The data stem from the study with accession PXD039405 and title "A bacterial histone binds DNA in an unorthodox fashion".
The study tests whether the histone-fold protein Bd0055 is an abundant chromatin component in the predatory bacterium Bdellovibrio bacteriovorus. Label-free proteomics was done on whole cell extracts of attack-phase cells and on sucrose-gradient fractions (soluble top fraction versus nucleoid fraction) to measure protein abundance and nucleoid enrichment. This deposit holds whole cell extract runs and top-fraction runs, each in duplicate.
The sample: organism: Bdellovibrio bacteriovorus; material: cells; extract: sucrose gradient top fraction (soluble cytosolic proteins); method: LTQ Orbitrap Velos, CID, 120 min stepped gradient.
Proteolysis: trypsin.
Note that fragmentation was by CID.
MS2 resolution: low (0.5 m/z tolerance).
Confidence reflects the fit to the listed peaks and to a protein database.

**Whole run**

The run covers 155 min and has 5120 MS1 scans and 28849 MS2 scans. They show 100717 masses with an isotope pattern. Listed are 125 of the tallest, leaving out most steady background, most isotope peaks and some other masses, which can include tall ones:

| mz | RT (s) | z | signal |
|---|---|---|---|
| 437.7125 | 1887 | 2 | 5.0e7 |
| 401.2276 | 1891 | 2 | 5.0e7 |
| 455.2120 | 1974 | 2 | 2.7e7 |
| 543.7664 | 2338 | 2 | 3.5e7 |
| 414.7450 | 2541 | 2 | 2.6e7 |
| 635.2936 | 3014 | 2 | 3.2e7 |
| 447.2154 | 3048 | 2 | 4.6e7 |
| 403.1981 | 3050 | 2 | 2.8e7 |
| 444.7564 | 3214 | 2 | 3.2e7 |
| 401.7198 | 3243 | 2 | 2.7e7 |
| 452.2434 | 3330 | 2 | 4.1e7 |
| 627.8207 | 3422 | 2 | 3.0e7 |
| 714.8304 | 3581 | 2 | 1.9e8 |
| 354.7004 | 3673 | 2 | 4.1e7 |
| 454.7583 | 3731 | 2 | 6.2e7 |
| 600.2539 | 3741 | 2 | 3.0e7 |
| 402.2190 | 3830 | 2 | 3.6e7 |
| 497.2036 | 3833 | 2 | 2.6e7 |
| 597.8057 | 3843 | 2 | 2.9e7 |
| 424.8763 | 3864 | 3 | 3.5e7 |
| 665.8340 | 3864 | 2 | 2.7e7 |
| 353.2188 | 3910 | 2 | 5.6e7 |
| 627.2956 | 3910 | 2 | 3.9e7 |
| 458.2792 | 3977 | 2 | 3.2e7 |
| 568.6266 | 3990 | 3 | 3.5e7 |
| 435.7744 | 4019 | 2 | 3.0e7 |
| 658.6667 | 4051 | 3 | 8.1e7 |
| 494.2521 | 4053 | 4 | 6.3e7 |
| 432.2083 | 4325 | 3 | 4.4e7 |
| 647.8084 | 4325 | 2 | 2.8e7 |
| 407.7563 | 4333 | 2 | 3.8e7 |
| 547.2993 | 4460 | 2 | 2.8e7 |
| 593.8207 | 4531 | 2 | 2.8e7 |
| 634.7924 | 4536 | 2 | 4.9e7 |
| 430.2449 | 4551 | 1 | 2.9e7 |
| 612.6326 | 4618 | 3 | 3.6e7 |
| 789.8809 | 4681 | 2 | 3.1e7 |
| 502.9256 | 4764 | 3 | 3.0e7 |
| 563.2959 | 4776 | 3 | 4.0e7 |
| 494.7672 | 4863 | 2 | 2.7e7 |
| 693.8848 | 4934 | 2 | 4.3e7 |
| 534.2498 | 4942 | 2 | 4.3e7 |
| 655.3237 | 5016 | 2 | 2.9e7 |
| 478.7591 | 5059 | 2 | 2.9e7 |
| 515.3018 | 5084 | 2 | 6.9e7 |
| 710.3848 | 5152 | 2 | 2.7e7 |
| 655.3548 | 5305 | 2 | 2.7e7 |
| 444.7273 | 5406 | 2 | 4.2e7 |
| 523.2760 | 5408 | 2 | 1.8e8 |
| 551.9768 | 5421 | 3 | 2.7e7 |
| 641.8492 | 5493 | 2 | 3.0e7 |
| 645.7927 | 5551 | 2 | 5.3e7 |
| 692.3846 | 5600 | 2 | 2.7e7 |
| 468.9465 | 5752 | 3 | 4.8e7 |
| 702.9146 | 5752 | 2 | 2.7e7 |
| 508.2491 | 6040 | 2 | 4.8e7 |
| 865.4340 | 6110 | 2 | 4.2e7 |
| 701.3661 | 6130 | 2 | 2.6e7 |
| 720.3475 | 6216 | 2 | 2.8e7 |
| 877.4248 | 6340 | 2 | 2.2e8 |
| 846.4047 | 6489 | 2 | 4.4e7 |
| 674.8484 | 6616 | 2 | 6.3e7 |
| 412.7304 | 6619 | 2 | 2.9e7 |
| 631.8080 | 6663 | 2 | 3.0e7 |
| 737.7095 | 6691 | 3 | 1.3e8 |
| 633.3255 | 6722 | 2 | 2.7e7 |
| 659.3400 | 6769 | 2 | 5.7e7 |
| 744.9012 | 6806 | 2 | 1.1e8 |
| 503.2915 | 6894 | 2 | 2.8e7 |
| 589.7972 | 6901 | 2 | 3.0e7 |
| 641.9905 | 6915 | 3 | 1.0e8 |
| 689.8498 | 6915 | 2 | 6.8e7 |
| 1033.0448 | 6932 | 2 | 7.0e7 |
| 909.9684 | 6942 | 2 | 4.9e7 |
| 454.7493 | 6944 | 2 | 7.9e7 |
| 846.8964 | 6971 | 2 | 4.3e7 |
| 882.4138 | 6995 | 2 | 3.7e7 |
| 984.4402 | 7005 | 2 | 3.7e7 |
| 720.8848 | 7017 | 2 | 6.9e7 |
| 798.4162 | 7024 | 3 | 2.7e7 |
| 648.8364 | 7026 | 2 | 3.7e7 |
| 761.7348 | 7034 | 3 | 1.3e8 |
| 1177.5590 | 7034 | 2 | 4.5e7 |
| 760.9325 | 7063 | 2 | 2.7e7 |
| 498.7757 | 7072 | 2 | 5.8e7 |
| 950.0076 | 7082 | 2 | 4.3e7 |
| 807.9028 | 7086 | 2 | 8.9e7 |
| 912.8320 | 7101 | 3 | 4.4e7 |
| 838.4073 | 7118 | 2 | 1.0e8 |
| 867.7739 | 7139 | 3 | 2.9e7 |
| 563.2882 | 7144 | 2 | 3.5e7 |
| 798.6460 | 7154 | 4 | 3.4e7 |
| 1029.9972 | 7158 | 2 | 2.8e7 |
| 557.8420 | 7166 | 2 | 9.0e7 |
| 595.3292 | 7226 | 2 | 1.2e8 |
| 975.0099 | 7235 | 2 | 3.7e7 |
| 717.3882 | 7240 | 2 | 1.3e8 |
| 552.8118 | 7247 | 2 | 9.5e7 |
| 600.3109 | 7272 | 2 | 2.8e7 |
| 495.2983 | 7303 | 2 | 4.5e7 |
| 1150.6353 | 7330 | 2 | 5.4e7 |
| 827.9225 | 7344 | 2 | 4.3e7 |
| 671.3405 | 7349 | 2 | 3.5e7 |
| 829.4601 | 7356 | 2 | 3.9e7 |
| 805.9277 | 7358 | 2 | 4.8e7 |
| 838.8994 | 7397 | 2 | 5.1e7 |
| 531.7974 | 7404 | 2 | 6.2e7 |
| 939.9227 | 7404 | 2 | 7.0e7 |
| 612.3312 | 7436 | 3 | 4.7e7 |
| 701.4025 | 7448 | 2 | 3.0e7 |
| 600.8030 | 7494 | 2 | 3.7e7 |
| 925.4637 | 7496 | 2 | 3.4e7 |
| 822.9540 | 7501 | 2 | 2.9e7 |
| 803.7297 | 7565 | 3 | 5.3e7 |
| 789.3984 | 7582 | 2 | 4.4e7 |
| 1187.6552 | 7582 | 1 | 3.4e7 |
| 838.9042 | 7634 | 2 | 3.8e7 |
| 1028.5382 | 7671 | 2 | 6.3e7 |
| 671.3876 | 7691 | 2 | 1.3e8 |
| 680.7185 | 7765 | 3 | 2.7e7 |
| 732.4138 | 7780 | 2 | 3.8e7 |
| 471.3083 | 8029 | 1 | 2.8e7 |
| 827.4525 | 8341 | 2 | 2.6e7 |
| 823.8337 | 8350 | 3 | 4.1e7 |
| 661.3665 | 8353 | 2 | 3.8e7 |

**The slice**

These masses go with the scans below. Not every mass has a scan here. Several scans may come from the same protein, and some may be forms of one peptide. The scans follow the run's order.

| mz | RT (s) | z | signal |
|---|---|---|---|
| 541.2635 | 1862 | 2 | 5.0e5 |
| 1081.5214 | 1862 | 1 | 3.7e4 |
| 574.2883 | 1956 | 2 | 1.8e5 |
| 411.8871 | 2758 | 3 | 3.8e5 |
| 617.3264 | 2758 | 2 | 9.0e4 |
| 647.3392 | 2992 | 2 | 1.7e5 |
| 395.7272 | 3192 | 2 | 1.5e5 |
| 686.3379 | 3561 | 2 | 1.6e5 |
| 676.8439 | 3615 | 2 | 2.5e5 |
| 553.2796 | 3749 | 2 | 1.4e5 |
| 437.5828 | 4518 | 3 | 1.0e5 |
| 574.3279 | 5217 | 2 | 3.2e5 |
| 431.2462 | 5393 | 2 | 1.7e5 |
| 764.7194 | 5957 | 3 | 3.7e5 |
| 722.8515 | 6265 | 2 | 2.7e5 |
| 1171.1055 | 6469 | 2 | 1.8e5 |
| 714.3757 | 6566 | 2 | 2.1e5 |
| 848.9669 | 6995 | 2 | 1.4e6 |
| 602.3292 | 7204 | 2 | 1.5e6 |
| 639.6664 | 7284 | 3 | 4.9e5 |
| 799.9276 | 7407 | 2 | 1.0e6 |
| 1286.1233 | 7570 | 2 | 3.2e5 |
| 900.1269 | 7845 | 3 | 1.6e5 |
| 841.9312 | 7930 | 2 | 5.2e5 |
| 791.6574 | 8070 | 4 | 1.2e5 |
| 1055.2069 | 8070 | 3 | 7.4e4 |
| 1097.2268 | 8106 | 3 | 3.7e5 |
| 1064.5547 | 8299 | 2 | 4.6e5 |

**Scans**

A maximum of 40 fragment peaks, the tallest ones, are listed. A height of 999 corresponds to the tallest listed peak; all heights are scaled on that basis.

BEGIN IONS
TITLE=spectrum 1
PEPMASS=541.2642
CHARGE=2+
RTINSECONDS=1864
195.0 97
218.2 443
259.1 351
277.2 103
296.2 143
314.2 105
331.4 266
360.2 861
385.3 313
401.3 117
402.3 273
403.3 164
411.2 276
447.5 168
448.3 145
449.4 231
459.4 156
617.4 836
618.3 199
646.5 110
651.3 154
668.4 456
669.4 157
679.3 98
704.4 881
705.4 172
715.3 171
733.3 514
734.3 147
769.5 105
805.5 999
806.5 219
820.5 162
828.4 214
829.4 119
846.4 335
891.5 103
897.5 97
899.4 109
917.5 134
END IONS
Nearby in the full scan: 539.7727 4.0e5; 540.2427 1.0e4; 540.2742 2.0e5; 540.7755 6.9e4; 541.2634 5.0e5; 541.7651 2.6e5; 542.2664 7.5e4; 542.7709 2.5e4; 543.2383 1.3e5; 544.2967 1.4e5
Peak labels:
* 218.2 = y2
* 331.4 = y3
* 402.3 = y4
* 617.4 = y6
* 704.4 = y7
* 805.5 = y8
* 277.2 = b2
* 314.2 = y3-NH3
* 385.3 = y4-NH3
* 259.1 = b2-H2O
* 360.2 = b3-H2O
* 733.3 = b7-H2O
* 846.4 = b8-H2O
* 917.5 = b9-H2O
* 618.3 = y6 13C
* 705.4 = y7 13C
* 806.5 = y8 13C
Top candidate: EM[+15.9949]TSTNAIAK
Chance of being right: 99%

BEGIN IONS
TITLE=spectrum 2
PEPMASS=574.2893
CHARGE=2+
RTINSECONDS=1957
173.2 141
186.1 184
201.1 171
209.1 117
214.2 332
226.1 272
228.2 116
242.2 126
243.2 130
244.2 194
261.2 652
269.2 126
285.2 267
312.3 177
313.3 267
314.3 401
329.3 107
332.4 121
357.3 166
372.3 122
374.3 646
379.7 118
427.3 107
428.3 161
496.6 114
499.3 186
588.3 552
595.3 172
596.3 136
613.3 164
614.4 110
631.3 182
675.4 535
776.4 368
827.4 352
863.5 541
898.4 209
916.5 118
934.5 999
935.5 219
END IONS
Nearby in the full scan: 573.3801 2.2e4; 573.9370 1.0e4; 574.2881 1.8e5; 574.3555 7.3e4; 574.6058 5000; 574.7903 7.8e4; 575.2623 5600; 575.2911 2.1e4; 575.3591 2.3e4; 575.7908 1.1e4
Peak labels:
* 588.3 = y6
* 675.4 = y7
* 776.4 = y8
* 863.5 = y9
* 934.5 = y10
* 214.2 = b2
* 285.2 = b3
* 372.3 = b4
* 631.3 = b7
* 244.2 = y2-H2O
* 499.3 = y5-H2O
* 916.5 = y10-H2O
* 613.3 = b7-H2O
* 186.1 = a2
* 935.5 = y10 13C
Top candidate: NVASTSAPSASR
Chance of being right: 99%

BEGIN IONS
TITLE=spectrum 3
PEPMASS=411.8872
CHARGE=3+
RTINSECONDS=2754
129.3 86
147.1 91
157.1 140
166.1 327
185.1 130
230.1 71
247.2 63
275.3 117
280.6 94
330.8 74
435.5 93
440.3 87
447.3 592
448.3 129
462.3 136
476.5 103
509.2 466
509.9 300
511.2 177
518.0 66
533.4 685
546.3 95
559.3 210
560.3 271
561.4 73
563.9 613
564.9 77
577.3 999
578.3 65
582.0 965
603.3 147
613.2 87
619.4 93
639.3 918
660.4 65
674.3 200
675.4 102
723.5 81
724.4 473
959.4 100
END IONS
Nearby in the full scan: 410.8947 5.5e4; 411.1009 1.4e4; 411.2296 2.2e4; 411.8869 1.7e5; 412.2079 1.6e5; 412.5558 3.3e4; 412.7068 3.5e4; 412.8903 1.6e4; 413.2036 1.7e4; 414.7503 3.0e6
Peak labels:
* 147.1 = y1
* 275.3 = y2
* 447.3 = y4
* 560.3 = y5
* 280.6 = y5(2+)
* 476.5 = y8(2+)
* 533.4 = y9(2+)
* 582.0 = y10(2+)
* 511.2 = b5
* 674.3 = b6
* 959.4 = b9
* 247.2 = b5-H2O(2+)
* 448.3 = y4 13C
* 561.4 = y5 13C
* 675.4 = b6 13C
Top candidate: APNDIYIGDKK
Chance of being right: 99%

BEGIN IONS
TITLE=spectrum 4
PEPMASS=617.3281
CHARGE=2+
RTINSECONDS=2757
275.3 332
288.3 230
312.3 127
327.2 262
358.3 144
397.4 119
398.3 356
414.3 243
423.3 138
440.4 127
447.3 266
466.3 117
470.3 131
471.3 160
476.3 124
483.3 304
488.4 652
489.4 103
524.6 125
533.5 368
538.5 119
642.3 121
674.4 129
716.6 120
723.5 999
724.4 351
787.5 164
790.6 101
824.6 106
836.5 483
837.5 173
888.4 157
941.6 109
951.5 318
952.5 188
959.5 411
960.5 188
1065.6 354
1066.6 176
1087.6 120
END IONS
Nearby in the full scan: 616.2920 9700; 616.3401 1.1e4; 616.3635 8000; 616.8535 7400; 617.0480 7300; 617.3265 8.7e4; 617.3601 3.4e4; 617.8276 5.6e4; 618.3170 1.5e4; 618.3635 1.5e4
Same neutral mass as scan 3, in a different charge state and at about the same time. Recurring here: that scan's b6, b9, y2, y4, y8(2+) and y9(2+).
Peak labels:
* 275.3 = y2
* 447.3 = y4
* 723.5 = y6
* 836.5 = y7
* 951.5 = y8
* 476.3 = y8(2+)
* 1065.6 = y9
* 533.5 = y9(2+)
* 398.3 = b4
* 674.4 = b6
* 787.5 = b7
* 959.5 = b9
* 1087.6 = b10
* 724.4 = y6 13C
* 837.5 = y7 13C
* 952.5 = y8 13C
* 960.5 = b9 13C
* 1066.6 = y9 13C
Top candidate: APNDIYIGDKK
Chance of being right: 99%

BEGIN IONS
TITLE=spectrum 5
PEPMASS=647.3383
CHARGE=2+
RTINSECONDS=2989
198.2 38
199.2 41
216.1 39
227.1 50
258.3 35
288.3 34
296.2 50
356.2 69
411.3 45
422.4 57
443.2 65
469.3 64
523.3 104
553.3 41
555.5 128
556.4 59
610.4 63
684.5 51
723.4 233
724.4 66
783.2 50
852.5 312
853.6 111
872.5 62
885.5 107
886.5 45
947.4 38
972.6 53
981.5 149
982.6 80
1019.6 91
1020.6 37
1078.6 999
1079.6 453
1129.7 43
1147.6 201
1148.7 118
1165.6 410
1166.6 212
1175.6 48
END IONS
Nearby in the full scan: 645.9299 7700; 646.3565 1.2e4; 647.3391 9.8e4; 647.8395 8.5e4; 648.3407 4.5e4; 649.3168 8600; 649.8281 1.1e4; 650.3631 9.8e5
Peak labels:
* 422.4 = y3
* 523.3 = y4
* 610.4 = y5
* 723.4 = y6
* 852.5 = y7
* 981.5 = y8
* 1078.6 = y9
* 1165.6 = y10
* 216.1 = b2
* 684.5 = b6
* 872.5 = b8
* 1019.6 = b9
* 1147.6 = b10
* 258.3 = y2-NH3
* 198.2 = b2-H2O
* 199.2 = b2-NH3
* 296.2 = b3-NH3
* 553.3 = b5-H2O
* 1129.7 = b10-H2O
* 724.4 = y6 13C
* 853.6 = y7 13C
* 982.6 = y8 13C
* 1020.6 = b9 13C
* 1079.6 = y9 13C
* 1148.7 = b10 13C
* 1166.6 = y10 13C
Top candidate: KSPEELSTFQK
Chance of being right: 99%

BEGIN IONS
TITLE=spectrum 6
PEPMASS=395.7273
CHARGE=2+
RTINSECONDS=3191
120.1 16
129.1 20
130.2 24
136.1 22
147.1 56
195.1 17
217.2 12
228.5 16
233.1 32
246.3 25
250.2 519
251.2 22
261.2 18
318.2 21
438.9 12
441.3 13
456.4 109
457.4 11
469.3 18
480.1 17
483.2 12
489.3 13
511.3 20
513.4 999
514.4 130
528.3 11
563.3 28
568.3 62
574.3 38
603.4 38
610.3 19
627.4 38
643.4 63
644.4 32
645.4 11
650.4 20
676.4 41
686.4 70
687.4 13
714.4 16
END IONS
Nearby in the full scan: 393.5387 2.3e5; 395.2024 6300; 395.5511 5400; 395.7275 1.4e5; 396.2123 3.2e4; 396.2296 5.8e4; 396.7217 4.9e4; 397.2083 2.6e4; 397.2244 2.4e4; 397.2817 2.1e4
Peak labels:
* 147.1 = y1
* 246.3 = y2
* 456.4 = y4
* 513.4 = y5
* 676.4 = y6
* 644.4 = b6
* 129.1 = y1-H2O
* 130.2 = y1-NH3
* 318.2 = b3-NH3
* 627.4 = b6-NH3
* 250.2 = a2
* 136.1 = imm(Y)
* 457.4 = y4 13C
* 514.4 = y5 13C
* 645.4 = b6 13C
Top candidate: NYGPLVK
Chance of being right: 85%

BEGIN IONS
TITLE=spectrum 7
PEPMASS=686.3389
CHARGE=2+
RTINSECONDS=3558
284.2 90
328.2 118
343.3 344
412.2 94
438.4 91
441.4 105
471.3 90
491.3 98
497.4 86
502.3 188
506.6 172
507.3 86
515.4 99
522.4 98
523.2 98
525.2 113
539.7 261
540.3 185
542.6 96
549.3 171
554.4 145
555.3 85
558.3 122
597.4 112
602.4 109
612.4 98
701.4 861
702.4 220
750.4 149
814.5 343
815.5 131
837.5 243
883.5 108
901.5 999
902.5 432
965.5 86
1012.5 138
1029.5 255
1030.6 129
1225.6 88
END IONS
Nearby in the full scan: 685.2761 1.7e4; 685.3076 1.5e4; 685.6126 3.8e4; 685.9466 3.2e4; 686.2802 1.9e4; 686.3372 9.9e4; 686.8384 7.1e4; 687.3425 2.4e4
Peak labels:
* 284.2 = y2
* 502.3 = y4
* 701.4 = y6
* 814.5 = y7
* 901.5 = y8
* 1029.5 = y9
* 515.4 = y9(2+)
* 343.3 = b3
* 471.3 = b4
* 558.3 = b5
* 1225.6 = b11
* 612.4 = y5-H2O
* 883.5 = y8-H2O
* 1012.5 = y9-NH3
* 540.3 = b5-H2O
* 702.4 = y6 13C
* 815.5 = y7 13C
* 902.5 = y8 13C
* 1030.6 = y9 13C
Top candidate: NDLQSIAQM[+15.9949]AHK
Chance of being right: 99%

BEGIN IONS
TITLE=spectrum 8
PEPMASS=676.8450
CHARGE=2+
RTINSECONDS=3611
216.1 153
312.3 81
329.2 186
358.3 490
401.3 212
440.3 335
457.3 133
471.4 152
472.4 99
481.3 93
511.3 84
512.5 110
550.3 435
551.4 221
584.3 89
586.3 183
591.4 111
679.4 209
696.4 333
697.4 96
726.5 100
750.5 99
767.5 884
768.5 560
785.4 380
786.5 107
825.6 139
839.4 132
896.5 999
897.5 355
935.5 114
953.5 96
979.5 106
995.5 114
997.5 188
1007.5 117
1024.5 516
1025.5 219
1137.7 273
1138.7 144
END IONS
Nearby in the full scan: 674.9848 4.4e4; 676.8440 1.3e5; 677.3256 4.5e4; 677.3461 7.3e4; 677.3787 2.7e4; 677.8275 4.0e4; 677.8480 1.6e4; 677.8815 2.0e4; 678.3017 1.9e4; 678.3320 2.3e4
Peak labels: none made
Top candidate: not identified

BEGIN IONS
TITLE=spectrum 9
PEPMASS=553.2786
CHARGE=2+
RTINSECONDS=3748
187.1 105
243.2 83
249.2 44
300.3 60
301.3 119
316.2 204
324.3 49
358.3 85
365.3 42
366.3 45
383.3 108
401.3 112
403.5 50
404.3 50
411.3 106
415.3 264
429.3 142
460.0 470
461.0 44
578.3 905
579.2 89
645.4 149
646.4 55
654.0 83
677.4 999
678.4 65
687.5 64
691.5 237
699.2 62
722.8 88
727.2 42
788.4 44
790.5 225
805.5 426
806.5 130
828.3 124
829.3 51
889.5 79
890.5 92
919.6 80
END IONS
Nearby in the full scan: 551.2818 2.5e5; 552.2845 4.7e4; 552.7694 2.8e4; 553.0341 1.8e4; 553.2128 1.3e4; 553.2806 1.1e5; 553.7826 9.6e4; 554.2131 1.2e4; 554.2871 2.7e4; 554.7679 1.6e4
Peak labels:
* 301.3 = y3
* 415.3 = y4
* 578.3 = y5
* 677.4 = y6
* 790.5 = y7
* 919.6 = y8
* 187.1 = b2
* 316.2 = b3
* 429.3 = b4
* 691.5 = b6
* 805.5 = b7
* 411.3 = b4-H2O
* 788.4 = b7-NH3
* 401.3 = a4
* 579.2 = y5 13C
* 678.4 = y6 13C
* 806.5 = b7 13C
Top candidate: ADEIVYNPGK
Chance of being right: 99%

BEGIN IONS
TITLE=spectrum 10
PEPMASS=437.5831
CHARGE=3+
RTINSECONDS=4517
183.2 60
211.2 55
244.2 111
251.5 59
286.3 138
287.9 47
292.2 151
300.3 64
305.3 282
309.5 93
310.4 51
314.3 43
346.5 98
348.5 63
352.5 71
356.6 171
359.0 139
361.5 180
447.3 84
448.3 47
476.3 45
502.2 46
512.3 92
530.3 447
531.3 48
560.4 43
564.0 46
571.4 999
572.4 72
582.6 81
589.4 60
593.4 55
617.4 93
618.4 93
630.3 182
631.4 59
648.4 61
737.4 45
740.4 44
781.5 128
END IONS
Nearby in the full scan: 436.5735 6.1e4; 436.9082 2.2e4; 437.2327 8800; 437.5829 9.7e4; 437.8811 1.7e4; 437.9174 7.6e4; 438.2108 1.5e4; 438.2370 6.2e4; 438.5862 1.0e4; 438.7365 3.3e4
Peak labels:
* 571.4 = y5
* 286.3 = y5(2+)
* 781.5 = y7
* 530.3 = b5
* 314.3 = b6(2+)
* 740.4 = b7
* 512.3 = b5-H2O
* 305.3 = b6-H2O(2+)
* 531.3 = b5 13C
* 572.4 = y5 13C
Top candidate: KNDATPLPDLVK
Chance of being right: 90%

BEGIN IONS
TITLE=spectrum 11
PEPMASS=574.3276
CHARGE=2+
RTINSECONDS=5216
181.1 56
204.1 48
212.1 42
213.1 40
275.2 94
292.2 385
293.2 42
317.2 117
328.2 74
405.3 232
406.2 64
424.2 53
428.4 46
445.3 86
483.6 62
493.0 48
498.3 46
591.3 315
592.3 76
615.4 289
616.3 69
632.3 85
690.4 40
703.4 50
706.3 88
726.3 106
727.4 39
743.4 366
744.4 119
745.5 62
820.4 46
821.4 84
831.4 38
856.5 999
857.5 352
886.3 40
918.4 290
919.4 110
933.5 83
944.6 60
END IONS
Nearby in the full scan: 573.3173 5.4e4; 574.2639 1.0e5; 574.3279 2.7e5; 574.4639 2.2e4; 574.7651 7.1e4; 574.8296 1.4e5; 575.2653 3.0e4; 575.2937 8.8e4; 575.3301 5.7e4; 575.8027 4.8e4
Peak labels:
* 204.1 = y2
* 317.2 = y3
* 445.3 = y4
* 615.4 = y6
* 743.4 = y7
* 856.5 = y8
* 493.0 = y9(2+)
* 292.2 = b2
* 405.3 = b3
* 632.3 = b5
* 703.4 = b6
* 831.4 = b7
* 944.6 = b8
* 498.3 = y5-H2O
* 726.3 = y7-NH3
* 275.2 = b2-NH3
* 406.2 = b3 13C
* 616.3 = y6 13C
* 727.4 = y7-NH3 13C
* 744.4 = y7 13C
* 857.5 = y8 13C
Top candidate: YQLQVAQLGK
Chance of being right: 99%

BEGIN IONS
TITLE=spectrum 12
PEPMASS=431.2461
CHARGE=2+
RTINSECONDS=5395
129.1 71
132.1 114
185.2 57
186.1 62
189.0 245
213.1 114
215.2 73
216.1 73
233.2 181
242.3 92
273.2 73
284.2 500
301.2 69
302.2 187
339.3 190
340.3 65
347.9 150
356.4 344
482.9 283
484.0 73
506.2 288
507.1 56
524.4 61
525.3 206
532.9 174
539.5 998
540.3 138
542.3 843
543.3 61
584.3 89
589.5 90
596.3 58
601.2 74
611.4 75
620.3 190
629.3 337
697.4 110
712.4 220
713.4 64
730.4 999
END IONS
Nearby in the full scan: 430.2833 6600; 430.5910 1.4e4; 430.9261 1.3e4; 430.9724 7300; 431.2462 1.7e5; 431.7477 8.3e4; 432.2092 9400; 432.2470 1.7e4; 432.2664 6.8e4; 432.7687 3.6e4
Peak labels:
* 132.1 = y1
* 233.2 = y2
* 506.2 = y4
* 620.3 = y5
* 242.3 = b2
* 356.4 = b3
* 542.3 = b4
* 629.3 = b5
* 730.4 = b6
* 215.2 = y2-H2O
* 302.2 = y3-H2O
* 339.3 = b3-NH3
* 524.4 = b4-H2O
* 525.3 = b4-NH3
* 611.4 = b5-H2O
* 712.4 = b6-H2O
* 507.1 = y4 13C
* 543.3 = b4 13C
Top candidate: KINWSTL
Chance of being right: 99%

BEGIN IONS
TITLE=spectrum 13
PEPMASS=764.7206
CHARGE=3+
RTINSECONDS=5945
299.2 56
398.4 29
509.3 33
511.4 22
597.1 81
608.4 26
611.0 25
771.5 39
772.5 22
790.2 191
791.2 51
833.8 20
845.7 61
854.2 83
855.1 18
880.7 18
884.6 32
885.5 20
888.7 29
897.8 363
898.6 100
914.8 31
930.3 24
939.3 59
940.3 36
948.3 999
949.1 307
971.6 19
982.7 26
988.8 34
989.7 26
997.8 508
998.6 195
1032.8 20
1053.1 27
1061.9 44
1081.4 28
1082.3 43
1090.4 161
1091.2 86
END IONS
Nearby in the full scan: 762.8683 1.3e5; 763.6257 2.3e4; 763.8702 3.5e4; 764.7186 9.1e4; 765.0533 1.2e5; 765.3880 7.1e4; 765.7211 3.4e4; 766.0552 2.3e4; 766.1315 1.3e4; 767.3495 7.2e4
Peak labels:
* 509.3 = y4
* 608.4 = y5
* 771.5 = y6
* 884.6 = y7
* 511.4 = y8(2+)
* 597.1 = y10(2+)
* 790.2 = y13(2+)
* 854.2 = y14(2+)
* 897.8 = y15(2+)
* 948.3 = y16(2+)
* 997.8 = y17(2+)
* 1061.9 = y18(2+)
* 1090.4 = y19(2+)
* 299.2 = b3
* 398.4 = b4
* 971.6 = b9
* 772.5 = y6 13C
* 885.5 = y7 13C
Top candidate: IGQVTSQWAEGNHLYVAYQK
Chance of being right: 99%

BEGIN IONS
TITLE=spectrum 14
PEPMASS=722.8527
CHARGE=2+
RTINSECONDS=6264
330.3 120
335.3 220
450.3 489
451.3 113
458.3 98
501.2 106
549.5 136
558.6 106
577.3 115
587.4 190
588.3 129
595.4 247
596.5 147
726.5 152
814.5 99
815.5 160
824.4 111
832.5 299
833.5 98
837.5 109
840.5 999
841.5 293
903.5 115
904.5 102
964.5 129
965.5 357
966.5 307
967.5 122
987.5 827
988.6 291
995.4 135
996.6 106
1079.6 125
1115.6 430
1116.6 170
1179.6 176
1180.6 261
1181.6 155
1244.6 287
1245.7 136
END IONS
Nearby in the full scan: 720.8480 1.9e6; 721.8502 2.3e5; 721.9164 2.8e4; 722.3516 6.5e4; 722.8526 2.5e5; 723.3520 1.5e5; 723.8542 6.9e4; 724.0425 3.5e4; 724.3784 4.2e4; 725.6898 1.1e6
Peak labels:
* 335.3 = y3
* 450.3 = y4
* 726.5 = y6
* 840.5 = y7
* 987.5 = y8
* 1115.6 = y9
* 558.6 = y9(2+)
* 1244.6 = y10
* 330.3 = b3
* 458.3 = b4
* 832.5 = b7
* 995.4 = b8
* 595.4 = y5-H2O
* 549.5 = y9-H2O(2+)
* 587.4 = b5-H2O
* 814.5 = b7-H2O
* 815.5 = b7-NH3
* 577.3 = a5
* 451.3 = y4 13C
* 833.5 = b7 13C
* 841.5 = y7 13C
* 988.6 = y8 13C
* 996.6 = b8 13C
* 1116.6 = y9 13C
* 1245.7 = y10 13C
Top candidate: SLEQFNIYDTSK
Chance of being right: 99%

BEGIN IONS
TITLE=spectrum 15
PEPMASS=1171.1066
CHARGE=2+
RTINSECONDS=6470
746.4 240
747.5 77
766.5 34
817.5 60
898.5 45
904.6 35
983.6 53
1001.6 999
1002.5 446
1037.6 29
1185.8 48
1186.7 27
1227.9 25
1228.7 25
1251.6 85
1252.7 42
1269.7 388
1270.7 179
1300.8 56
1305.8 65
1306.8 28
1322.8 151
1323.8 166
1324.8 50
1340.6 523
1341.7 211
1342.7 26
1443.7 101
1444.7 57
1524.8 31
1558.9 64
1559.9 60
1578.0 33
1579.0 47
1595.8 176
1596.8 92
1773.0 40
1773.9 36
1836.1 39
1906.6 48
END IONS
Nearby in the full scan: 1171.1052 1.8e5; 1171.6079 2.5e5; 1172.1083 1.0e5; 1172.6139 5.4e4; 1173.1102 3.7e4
Peak labels:
* 746.4 = y8
* 817.5 = y9
* 904.6 = y10
* 1001.6 = y11
* 1185.8 = y13
* 1443.7 = y16
* 1558.9 = y17
* 1773.0 = y19
* 898.5 = b8
* 1269.7 = b12
* 1340.6 = b13
* 1524.8 = b15
* 1595.8 = b16
* 983.6 = y11-H2O
* 766.5 = b7-NH3
* 1251.6 = b12-H2O
* 1322.8 = b13-H2O
* 1323.8 = b13-NH3
* 1578.0 = b16-H2O
* 747.5 = y8 13C
* 1002.5 = y11 13C
* 1186.7 = y13 13C
* 1270.7 = b12 13C
* 1324.8 = b13-NH3 13C
* 1341.7 = b13 13C
* 1444.7 = y16 13C
* 1559.9 = y17 13C
* 1596.8 = b16 13C
* 1773.9 = y19 13C
Top candidate: VVEQITLDGSNIAPSAPAAASSSR
Chance of being right: 90%

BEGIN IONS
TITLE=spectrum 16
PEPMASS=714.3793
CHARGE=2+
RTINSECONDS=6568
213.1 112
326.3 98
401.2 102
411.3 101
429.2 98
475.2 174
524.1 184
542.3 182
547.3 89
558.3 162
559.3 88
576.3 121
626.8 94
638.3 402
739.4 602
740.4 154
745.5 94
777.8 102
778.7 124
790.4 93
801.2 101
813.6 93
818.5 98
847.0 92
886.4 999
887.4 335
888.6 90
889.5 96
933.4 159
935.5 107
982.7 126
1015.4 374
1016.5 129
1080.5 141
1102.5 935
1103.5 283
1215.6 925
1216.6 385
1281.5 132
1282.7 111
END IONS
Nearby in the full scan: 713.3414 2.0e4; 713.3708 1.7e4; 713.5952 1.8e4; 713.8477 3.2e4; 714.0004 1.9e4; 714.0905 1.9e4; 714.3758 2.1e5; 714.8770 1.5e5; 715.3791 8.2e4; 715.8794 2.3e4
Peak labels:
* 475.2 = y4
* 638.3 = y5
* 739.4 = y6
* 886.4 = y7
* 1015.4 = y8
* 1102.5 = y9
* 1215.6 = y10
* 213.1 = b2
* 326.3 = b3
* 542.3 = b5
* 790.4 = b7
* 1281.5 = b11
* 935.5 = b8-H2O
* 740.4 = y6 13C
* 887.4 = y7 13C
* 1016.5 = y8 13C
* 1103.5 = y9 13C
* 1216.6 = y10 13C
* 1282.7 = b11 13C
Top candidate: IVISEFTYNDVK
Chance of being right: 99%

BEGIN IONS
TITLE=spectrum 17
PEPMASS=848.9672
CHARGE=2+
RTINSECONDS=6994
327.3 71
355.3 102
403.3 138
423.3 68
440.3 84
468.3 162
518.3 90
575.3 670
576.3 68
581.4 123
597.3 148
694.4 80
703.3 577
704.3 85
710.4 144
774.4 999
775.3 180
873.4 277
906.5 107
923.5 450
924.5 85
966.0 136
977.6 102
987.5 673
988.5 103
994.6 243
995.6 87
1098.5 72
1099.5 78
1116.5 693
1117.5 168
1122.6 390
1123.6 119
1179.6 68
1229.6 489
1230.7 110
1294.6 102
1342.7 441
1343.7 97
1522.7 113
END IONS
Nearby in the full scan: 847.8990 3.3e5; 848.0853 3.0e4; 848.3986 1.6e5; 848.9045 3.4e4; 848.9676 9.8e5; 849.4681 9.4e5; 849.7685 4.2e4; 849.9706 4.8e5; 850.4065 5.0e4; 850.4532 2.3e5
Peak labels:
* 403.3 = y3
* 518.3 = y4
* 575.3 = y5
* 703.3 = y6
* 774.4 = y7
* 873.4 = y8
* 987.5 = y9
* 1116.5 = y10
* 1229.6 = y11
* 1342.7 = y12
* 355.3 = b4
* 468.3 = b5
* 581.4 = b6
* 710.4 = b7
* 923.5 = b9
* 994.6 = b10
* 1122.6 = b11
* 1179.6 = b12
* 1294.6 = b13
* 1522.7 = b15
* 1098.5 = y10-H2O
* 1099.5 = y10-NH3
* 906.5 = b9-NH3
* 977.6 = b10-NH3
* 327.3 = a4
* 440.3 = a5
* 576.3 = y5 13C
* 704.3 = y6 13C
* 775.3 = y7 13C
* 924.5 = b9 13C
* 988.5 = y9 13C
* 995.6 = b10 13C
* 1117.5 = y10 13C
* 1123.6 = b11 13C
* 1230.7 = y11 13C
* 1343.7 = y12 13C
Top candidate: IAGILLENVAQGDEVR
Chance of being right: 99%

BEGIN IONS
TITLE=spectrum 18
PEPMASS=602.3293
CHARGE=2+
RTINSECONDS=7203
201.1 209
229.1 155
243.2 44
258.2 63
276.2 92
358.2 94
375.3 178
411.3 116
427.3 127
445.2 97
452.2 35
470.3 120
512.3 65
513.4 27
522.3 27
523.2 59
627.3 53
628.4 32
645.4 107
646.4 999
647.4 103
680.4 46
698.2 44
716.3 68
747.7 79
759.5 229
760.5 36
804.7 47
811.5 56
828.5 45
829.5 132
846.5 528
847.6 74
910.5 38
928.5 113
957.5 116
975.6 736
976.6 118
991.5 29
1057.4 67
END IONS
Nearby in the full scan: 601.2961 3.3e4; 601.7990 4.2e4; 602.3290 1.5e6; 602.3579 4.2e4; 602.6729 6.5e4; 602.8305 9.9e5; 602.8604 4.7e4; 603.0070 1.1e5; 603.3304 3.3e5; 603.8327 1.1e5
Peak labels:
* 276.2 = y2
* 375.3 = y3
* 646.4 = y6
* 759.5 = y7
* 846.5 = y8
* 975.6 = y9
* 229.1 = b2
* 358.2 = b3
* 445.2 = b4
* 645.4 = b6
* 716.3 = b7
* 829.5 = b8
* 928.5 = b9
* 1057.4 = b10
* 258.2 = y2-H2O
* 470.3 = y4-H2O
* 828.5 = y8-H2O
* 957.5 = y9-H2O
* 427.3 = b4-H2O
* 627.3 = b6-H2O
* 698.2 = b7-H2O
* 811.5 = b8-H2O
* 910.5 = b9-H2O
* 201.1 = a2
* 647.4 = y6 13C
* 760.5 = y7 13C
* 847.6 = y8 13C
* 976.6 = y9 13C
Top candidate: DIESLSALVEK
Chance of being right: 99%

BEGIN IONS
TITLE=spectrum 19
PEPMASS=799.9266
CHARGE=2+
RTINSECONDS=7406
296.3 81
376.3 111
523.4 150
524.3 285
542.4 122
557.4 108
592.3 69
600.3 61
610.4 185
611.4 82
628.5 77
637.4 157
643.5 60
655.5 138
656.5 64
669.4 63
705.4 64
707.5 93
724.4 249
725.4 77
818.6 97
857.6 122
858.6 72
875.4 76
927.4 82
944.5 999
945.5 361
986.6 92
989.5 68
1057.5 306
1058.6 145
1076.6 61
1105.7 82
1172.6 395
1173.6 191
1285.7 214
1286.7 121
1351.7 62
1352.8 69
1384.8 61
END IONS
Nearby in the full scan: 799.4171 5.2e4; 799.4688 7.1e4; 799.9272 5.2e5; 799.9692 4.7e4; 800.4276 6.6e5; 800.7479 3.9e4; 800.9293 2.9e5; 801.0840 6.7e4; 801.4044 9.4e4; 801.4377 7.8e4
Peak labels:
* 376.3 = y4
* 523.4 = y5
* 610.4 = y6
* 724.4 = y7
* 944.5 = y9
* 1057.5 = y10
* 1172.6 = y11
* 1285.7 = y12
* 643.5 = y12(2+)
* 1384.8 = y13
* 542.4 = b5
* 655.5 = b6
* 818.6 = b7
* 875.4 = b8
* 989.5 = b9
* 1076.6 = b10
* 1351.7 = b13
* 592.3 = y6-H2O
* 707.5 = y7-NH3
* 927.4 = y9-NH3
* 296.3 = b3-H2O
* 524.3 = b5-H2O
* 637.4 = b6-H2O
* 857.6 = b8-H2O
* 611.4 = y6 13C
* 656.5 = b6 13C
* 725.4 = y7 13C
* 858.6 = b8-H2O 13C
* 945.5 = y9 13C
* 1058.6 = y10 13C
* 1173.6 = y11 13C
* 1286.7 = y12 13C
Top candidate: ITVLDLYGNSFGATK
Chance of being right: 99%

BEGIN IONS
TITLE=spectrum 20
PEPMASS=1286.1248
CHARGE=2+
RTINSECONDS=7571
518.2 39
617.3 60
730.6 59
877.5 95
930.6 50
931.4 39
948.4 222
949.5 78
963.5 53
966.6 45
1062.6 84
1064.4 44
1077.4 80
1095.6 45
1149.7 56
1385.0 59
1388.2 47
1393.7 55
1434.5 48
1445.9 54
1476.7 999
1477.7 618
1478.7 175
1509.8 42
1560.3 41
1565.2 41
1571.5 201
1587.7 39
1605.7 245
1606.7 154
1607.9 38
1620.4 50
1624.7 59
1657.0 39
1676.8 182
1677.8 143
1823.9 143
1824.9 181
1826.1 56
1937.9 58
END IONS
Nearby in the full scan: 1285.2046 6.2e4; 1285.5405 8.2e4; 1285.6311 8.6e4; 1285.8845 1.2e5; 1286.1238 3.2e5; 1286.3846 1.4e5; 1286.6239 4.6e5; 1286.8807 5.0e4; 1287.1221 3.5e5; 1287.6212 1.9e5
Peak labels:
* 1062.6 = y10
* 1476.7 = y14
* 1605.7 = y15
* 1676.8 = y16
* 1823.9 = y17
* 966.6 = b9
* 1095.6 = b10
* 1509.8 = b14
* 930.6 = y9-H2O
* 1587.7 = y15-H2O
* 518.2 = b5-H2O
* 617.3 = b6-H2O
* 877.5 = b8-H2O
* 1077.4 = b10-H2O
* 948.4 = y9 or b9-H2O
* 1477.7 = y14 13C
* 1677.8 = y16 13C
* 1824.9 = y17 13C
Top candidate: SVSFDVIFAEPETSNPQADTAFAK
Chance of being right: 90%

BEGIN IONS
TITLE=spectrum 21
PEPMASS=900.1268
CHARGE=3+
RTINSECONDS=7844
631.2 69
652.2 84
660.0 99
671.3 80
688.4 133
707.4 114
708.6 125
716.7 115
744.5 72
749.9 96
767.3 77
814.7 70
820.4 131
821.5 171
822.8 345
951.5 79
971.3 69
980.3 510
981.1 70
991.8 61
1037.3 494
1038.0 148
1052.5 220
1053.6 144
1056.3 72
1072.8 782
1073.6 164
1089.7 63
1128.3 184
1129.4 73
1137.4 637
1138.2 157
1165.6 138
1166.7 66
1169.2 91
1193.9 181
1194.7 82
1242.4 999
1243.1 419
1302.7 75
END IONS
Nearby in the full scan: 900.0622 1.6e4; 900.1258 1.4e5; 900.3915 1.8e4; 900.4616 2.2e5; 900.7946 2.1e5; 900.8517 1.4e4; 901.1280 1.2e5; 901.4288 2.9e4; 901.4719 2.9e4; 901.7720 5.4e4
Peak labels:
* 707.4 = y6
* 820.4 = y7
* 951.5 = y8
* 1052.5 = y9
* 1165.6 = y10
* 1302.7 = y11
* 652.2 = y11(2+)
* 708.6 = y12(2+)
* 821.5 = y14(2+)
* 980.3 = y17(2+)
* 1037.3 = y18(2+)
* 1072.8 = y19(2+)
* 1137.4 = y20(2+)
* 1193.9 = y21(2+)
* 1242.4 = y22(2+)
* 767.3 = b14(2+)
* 1128.3 = y20-H2O(2+)
* 1053.6 = y9 13C
* 1166.7 = y10 13C
Top candidate: NTPLEANYPGPELHLTMLANLFDK
Chance of being right: 99%

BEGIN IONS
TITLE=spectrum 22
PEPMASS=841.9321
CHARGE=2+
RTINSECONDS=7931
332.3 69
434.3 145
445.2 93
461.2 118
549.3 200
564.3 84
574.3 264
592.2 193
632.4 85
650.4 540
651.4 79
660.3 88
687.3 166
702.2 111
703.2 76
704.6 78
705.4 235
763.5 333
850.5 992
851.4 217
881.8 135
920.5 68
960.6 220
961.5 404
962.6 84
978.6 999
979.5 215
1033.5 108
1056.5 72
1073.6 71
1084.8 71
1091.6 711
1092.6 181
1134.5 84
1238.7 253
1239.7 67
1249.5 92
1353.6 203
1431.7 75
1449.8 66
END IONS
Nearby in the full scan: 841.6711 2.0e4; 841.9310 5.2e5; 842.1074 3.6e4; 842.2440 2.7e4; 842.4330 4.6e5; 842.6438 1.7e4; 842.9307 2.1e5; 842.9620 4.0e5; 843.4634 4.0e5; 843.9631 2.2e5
Peak labels:
* 434.3 = y4
* 549.3 = y5
* 650.4 = y6
* 763.5 = y7
* 850.5 = y8
* 978.6 = y9
* 1091.6 = y10
* 1238.7 = y11
* 1353.6 = y12
* 445.2 = b4
* 592.2 = b5
* 705.4 = b6
* 920.5 = b8
* 1033.5 = b9
* 1134.5 = b10
* 1249.5 = b11
* 1449.8 = b13
* 632.4 = y6-H2O
* 960.6 = y9-H2O
* 961.5 = y9-NH3
* 1073.6 = y10-H2O
* 574.3 = b5-H2O
* 687.3 = b6-H2O
* 1431.7 = b13-H2O
* 564.3 = a5
* 651.4 = y6 13C
* 851.4 = y8 13C
* 962.6 = y9-NH3 13C
* 979.5 = y9 13C
* 1092.6 = y10 13C
* 1239.7 = y11 13C
Top candidate: LSEDFLQSLTDSLSK
Chance of being right: 99%

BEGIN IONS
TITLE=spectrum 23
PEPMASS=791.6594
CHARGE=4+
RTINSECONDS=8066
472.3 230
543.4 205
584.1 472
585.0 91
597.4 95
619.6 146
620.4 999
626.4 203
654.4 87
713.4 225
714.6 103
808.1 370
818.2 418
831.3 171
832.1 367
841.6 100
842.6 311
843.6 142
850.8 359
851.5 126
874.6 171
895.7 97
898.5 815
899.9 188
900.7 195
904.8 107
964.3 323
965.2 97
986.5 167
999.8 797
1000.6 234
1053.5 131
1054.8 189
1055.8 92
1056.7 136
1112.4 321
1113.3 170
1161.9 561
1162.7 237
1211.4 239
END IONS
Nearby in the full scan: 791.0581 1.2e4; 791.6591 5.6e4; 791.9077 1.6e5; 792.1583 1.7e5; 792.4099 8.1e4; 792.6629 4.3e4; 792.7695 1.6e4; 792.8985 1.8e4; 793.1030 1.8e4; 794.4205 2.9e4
Peak labels:
* 472.3 = y4
* 543.4 = y5
* 842.6 = y8
* 597.4 = y11(2+)
* 850.8 = y15(2+)
* 964.3 = y17(2+)
* 999.8 = y18(2+)
* 818.2 = y22(3+)
* 626.4 = b5
* 713.4 = b6
* 1053.5 = b9
* 584.1 = b10(2+)
* 619.6 = b11(2+)
* 904.8 = b16(2+)
* 986.5 = b17(2+)
* 1054.8 = b18(2+)
* 1112.4 = b19(2+)
* 1161.9 = b20(2+)
* 1211.4 = b21(2+)
* 808.1 = b21(3+)
* 874.6 = b23(3+)
* 898.5 = b24(3+)
* 654.4 = y6-H2O
* 841.6 = y15-H2O(2+)
* 895.7 = b16-H2O(2+)
* 714.6 = b6 13C
* 843.6 = y8 13C
Top candidate: HDIFLSPENIAQVETLYHDVVAEAPDLK
Chance of being right: 99%

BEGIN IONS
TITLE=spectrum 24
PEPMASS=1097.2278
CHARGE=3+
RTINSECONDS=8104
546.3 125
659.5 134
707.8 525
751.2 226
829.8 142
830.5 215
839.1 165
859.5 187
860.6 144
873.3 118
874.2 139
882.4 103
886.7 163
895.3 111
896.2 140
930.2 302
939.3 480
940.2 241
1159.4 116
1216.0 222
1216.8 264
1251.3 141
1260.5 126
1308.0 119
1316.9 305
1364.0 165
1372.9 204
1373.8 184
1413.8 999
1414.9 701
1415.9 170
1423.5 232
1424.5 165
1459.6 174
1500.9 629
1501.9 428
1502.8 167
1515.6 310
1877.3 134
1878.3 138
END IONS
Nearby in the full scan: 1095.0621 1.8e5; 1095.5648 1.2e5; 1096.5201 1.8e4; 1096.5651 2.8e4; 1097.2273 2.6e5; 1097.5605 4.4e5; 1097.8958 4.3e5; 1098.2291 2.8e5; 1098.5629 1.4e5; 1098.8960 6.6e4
Peak labels:
* 546.3 = y5
* 659.5 = y6
* 859.5 = y8
* 1316.9 = y12
* 1413.8 = y13
* 707.8 = y13(2+)
* 1500.9 = y14
* 751.2 = y14(2+)
* 1260.5 = b11
* 839.1 = b15(2+)
* 895.3 = b16(2+)
* 939.3 = b17(2+)
* 1159.4 = b21(2+)
* 1216.0 = b22(2+)
* 1372.9 = b25(2+)
* 1423.5 = b26(2+)
* 829.8 = b15-H2O(2+)
* 886.7 = b16-H2O(2+)
* 930.2 = b17-H2O(2+)
* 1364.0 = b25-H2O(2+)
* 1515.6 = y28(2+) or b28(2+)
* 1414.9 = y13 13C
* 1501.9 = y14 13C
Top candidate: LM[+15.9949]FELTDAVSHAEESLSPTDQLSLLTALNK
Chance of being right: 90%

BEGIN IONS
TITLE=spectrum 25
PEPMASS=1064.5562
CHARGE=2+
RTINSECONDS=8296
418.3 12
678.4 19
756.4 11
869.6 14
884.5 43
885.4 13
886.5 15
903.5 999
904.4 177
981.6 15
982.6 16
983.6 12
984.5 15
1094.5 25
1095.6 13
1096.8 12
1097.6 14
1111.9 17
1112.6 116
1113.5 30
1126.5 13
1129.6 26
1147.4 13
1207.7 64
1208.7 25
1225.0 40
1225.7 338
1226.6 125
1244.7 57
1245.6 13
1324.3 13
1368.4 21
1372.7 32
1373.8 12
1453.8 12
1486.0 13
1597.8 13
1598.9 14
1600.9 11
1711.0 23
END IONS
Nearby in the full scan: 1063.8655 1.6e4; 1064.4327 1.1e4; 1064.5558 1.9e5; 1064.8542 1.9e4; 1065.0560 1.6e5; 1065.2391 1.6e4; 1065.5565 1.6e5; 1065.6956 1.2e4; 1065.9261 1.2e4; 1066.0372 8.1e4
Peak labels:
* 678.4 = y5
* 903.5 = y7
* 1129.6 = y9
* 1244.7 = y10
* 1372.7 = y11
* 756.4 = b7
* 884.5 = b8
* 1112.6 = b10
* 1225.7 = b11
* 1711.0 = b15
* 1094.5 = b10-H2O
* 1207.7 = b11-H2O
* 904.4 = y7 13C
* 1113.5 = b10 13C
* 1226.6 = b11 13C
* 1245.6 = y10 13C
* 1373.8 = y11 13C
Top candidate: VEIDADLQDLIPQFIENR
Chance of being right: 99%

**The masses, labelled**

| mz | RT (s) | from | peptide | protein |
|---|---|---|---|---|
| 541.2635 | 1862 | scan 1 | EM[+15.9949]TSTNAIAK | birA |
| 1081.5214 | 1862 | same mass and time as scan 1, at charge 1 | EM[+15.9949]TSTNAIAK | birA |
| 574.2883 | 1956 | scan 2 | NVASTSAPSASR | Uncharacterized protein (Q6MRJ7) |
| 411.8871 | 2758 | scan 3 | APNDIYIGDKK | birA |
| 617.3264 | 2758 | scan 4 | APNDIYIGDKK | birA |
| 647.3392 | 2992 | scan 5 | KSPEELSTFQK | cyaK |
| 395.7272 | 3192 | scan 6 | NYGPLVK | Uncharacterized protein (Q6MRJ7) |
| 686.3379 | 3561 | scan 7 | NDLQSIAQM[+15.9949]AHK | HPt domain-containing protein (Q6MR00) |
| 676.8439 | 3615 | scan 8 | unlabelled | - |
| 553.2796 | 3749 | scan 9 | ADEIVYNPGK | Uncharacterized protein (Q6MRJ7) |
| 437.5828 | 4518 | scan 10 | KNDATPLPDLVK | HPt domain-containing protein (Q6MR00) |
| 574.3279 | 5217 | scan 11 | YQLQVAQLGK | Uncharacterized protein (Q6MRJ7) |
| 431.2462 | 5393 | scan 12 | KINWSTL | birA |
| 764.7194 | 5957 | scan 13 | IGQVTSQWAEGNHLYVAYQK | birA |
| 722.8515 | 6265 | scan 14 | SLEQFNIYDTSK | cyaK |
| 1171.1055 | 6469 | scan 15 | VVEQITLDGSNIAPSAPAAASSSR | Uncharacterized protein (Q6MRJ7) |
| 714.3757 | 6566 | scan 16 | IVISEFTYNDVK | cyaK |
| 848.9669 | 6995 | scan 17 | IAGILLENVAQGDEVR | birA |
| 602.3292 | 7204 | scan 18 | DIESLSALVEK | HPt domain-containing protein (Q6MR00) |
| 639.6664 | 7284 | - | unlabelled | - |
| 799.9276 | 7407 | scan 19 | ITVLDLYGNSFGATK | Uncharacterized protein (Q6MRJ7) |
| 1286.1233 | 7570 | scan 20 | SVSFDVIFAEPETSNPQADTAFAK | cyaK |
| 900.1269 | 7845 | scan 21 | NTPLEANYPGPELHLTMLANLFDK | cyaK |
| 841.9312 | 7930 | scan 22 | LSEDFLQSLTDSLSK | Uncharacterized protein (Q6MRJ7) |
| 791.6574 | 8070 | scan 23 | HDIFLSPENIAQVETLYHDVVAEAPDLK | cyaK |
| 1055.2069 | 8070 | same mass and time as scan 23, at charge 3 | HDIFLSPENIAQVETLYHDVVAEAPDLK | cyaK |
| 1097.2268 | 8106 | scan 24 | LM[+15.9949]FELTDAVSHAEESLSPTDQLSLLTALNK | birA |
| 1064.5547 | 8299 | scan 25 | VEIDADLQDLIPQFIENR | HPt domain-containing protein (Q6MR00) |

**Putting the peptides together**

- Scans 1, 3, 4, 12, 13, 17 and 24: 6 peptides of Biotin--synthetase (birA, Q6MJL2). These scans cover residues 12-41, 123-149, 193-222 and 245-251 of its 251 residues.
- Scans 2, 6, 9, 11, 15, 19 and 22: 7 peptides of Uncharacterized protein (Bd0082, Q6MRJ7). These scans cover residues 26-35, 165-179, 216-225, 229-235, 507-542 and 655-669 of its 685 residues.
- Scans 5, 14, 16, 20, 21 and 23: 6 peptides of Adenylate cyclase (cyaK, Q6MJX6). These scans cover residues 106-129, 217-227, 249-276, 376-387, 476-499 and 767-778 of its 881 residues.
- Scans 7, 10, 18 and 25: 4 peptides of HPt domain-containing protein (Bd0301, Q6MR00). These scans cover residues 8-25, 28-50 and 76-87 of its 103 residues.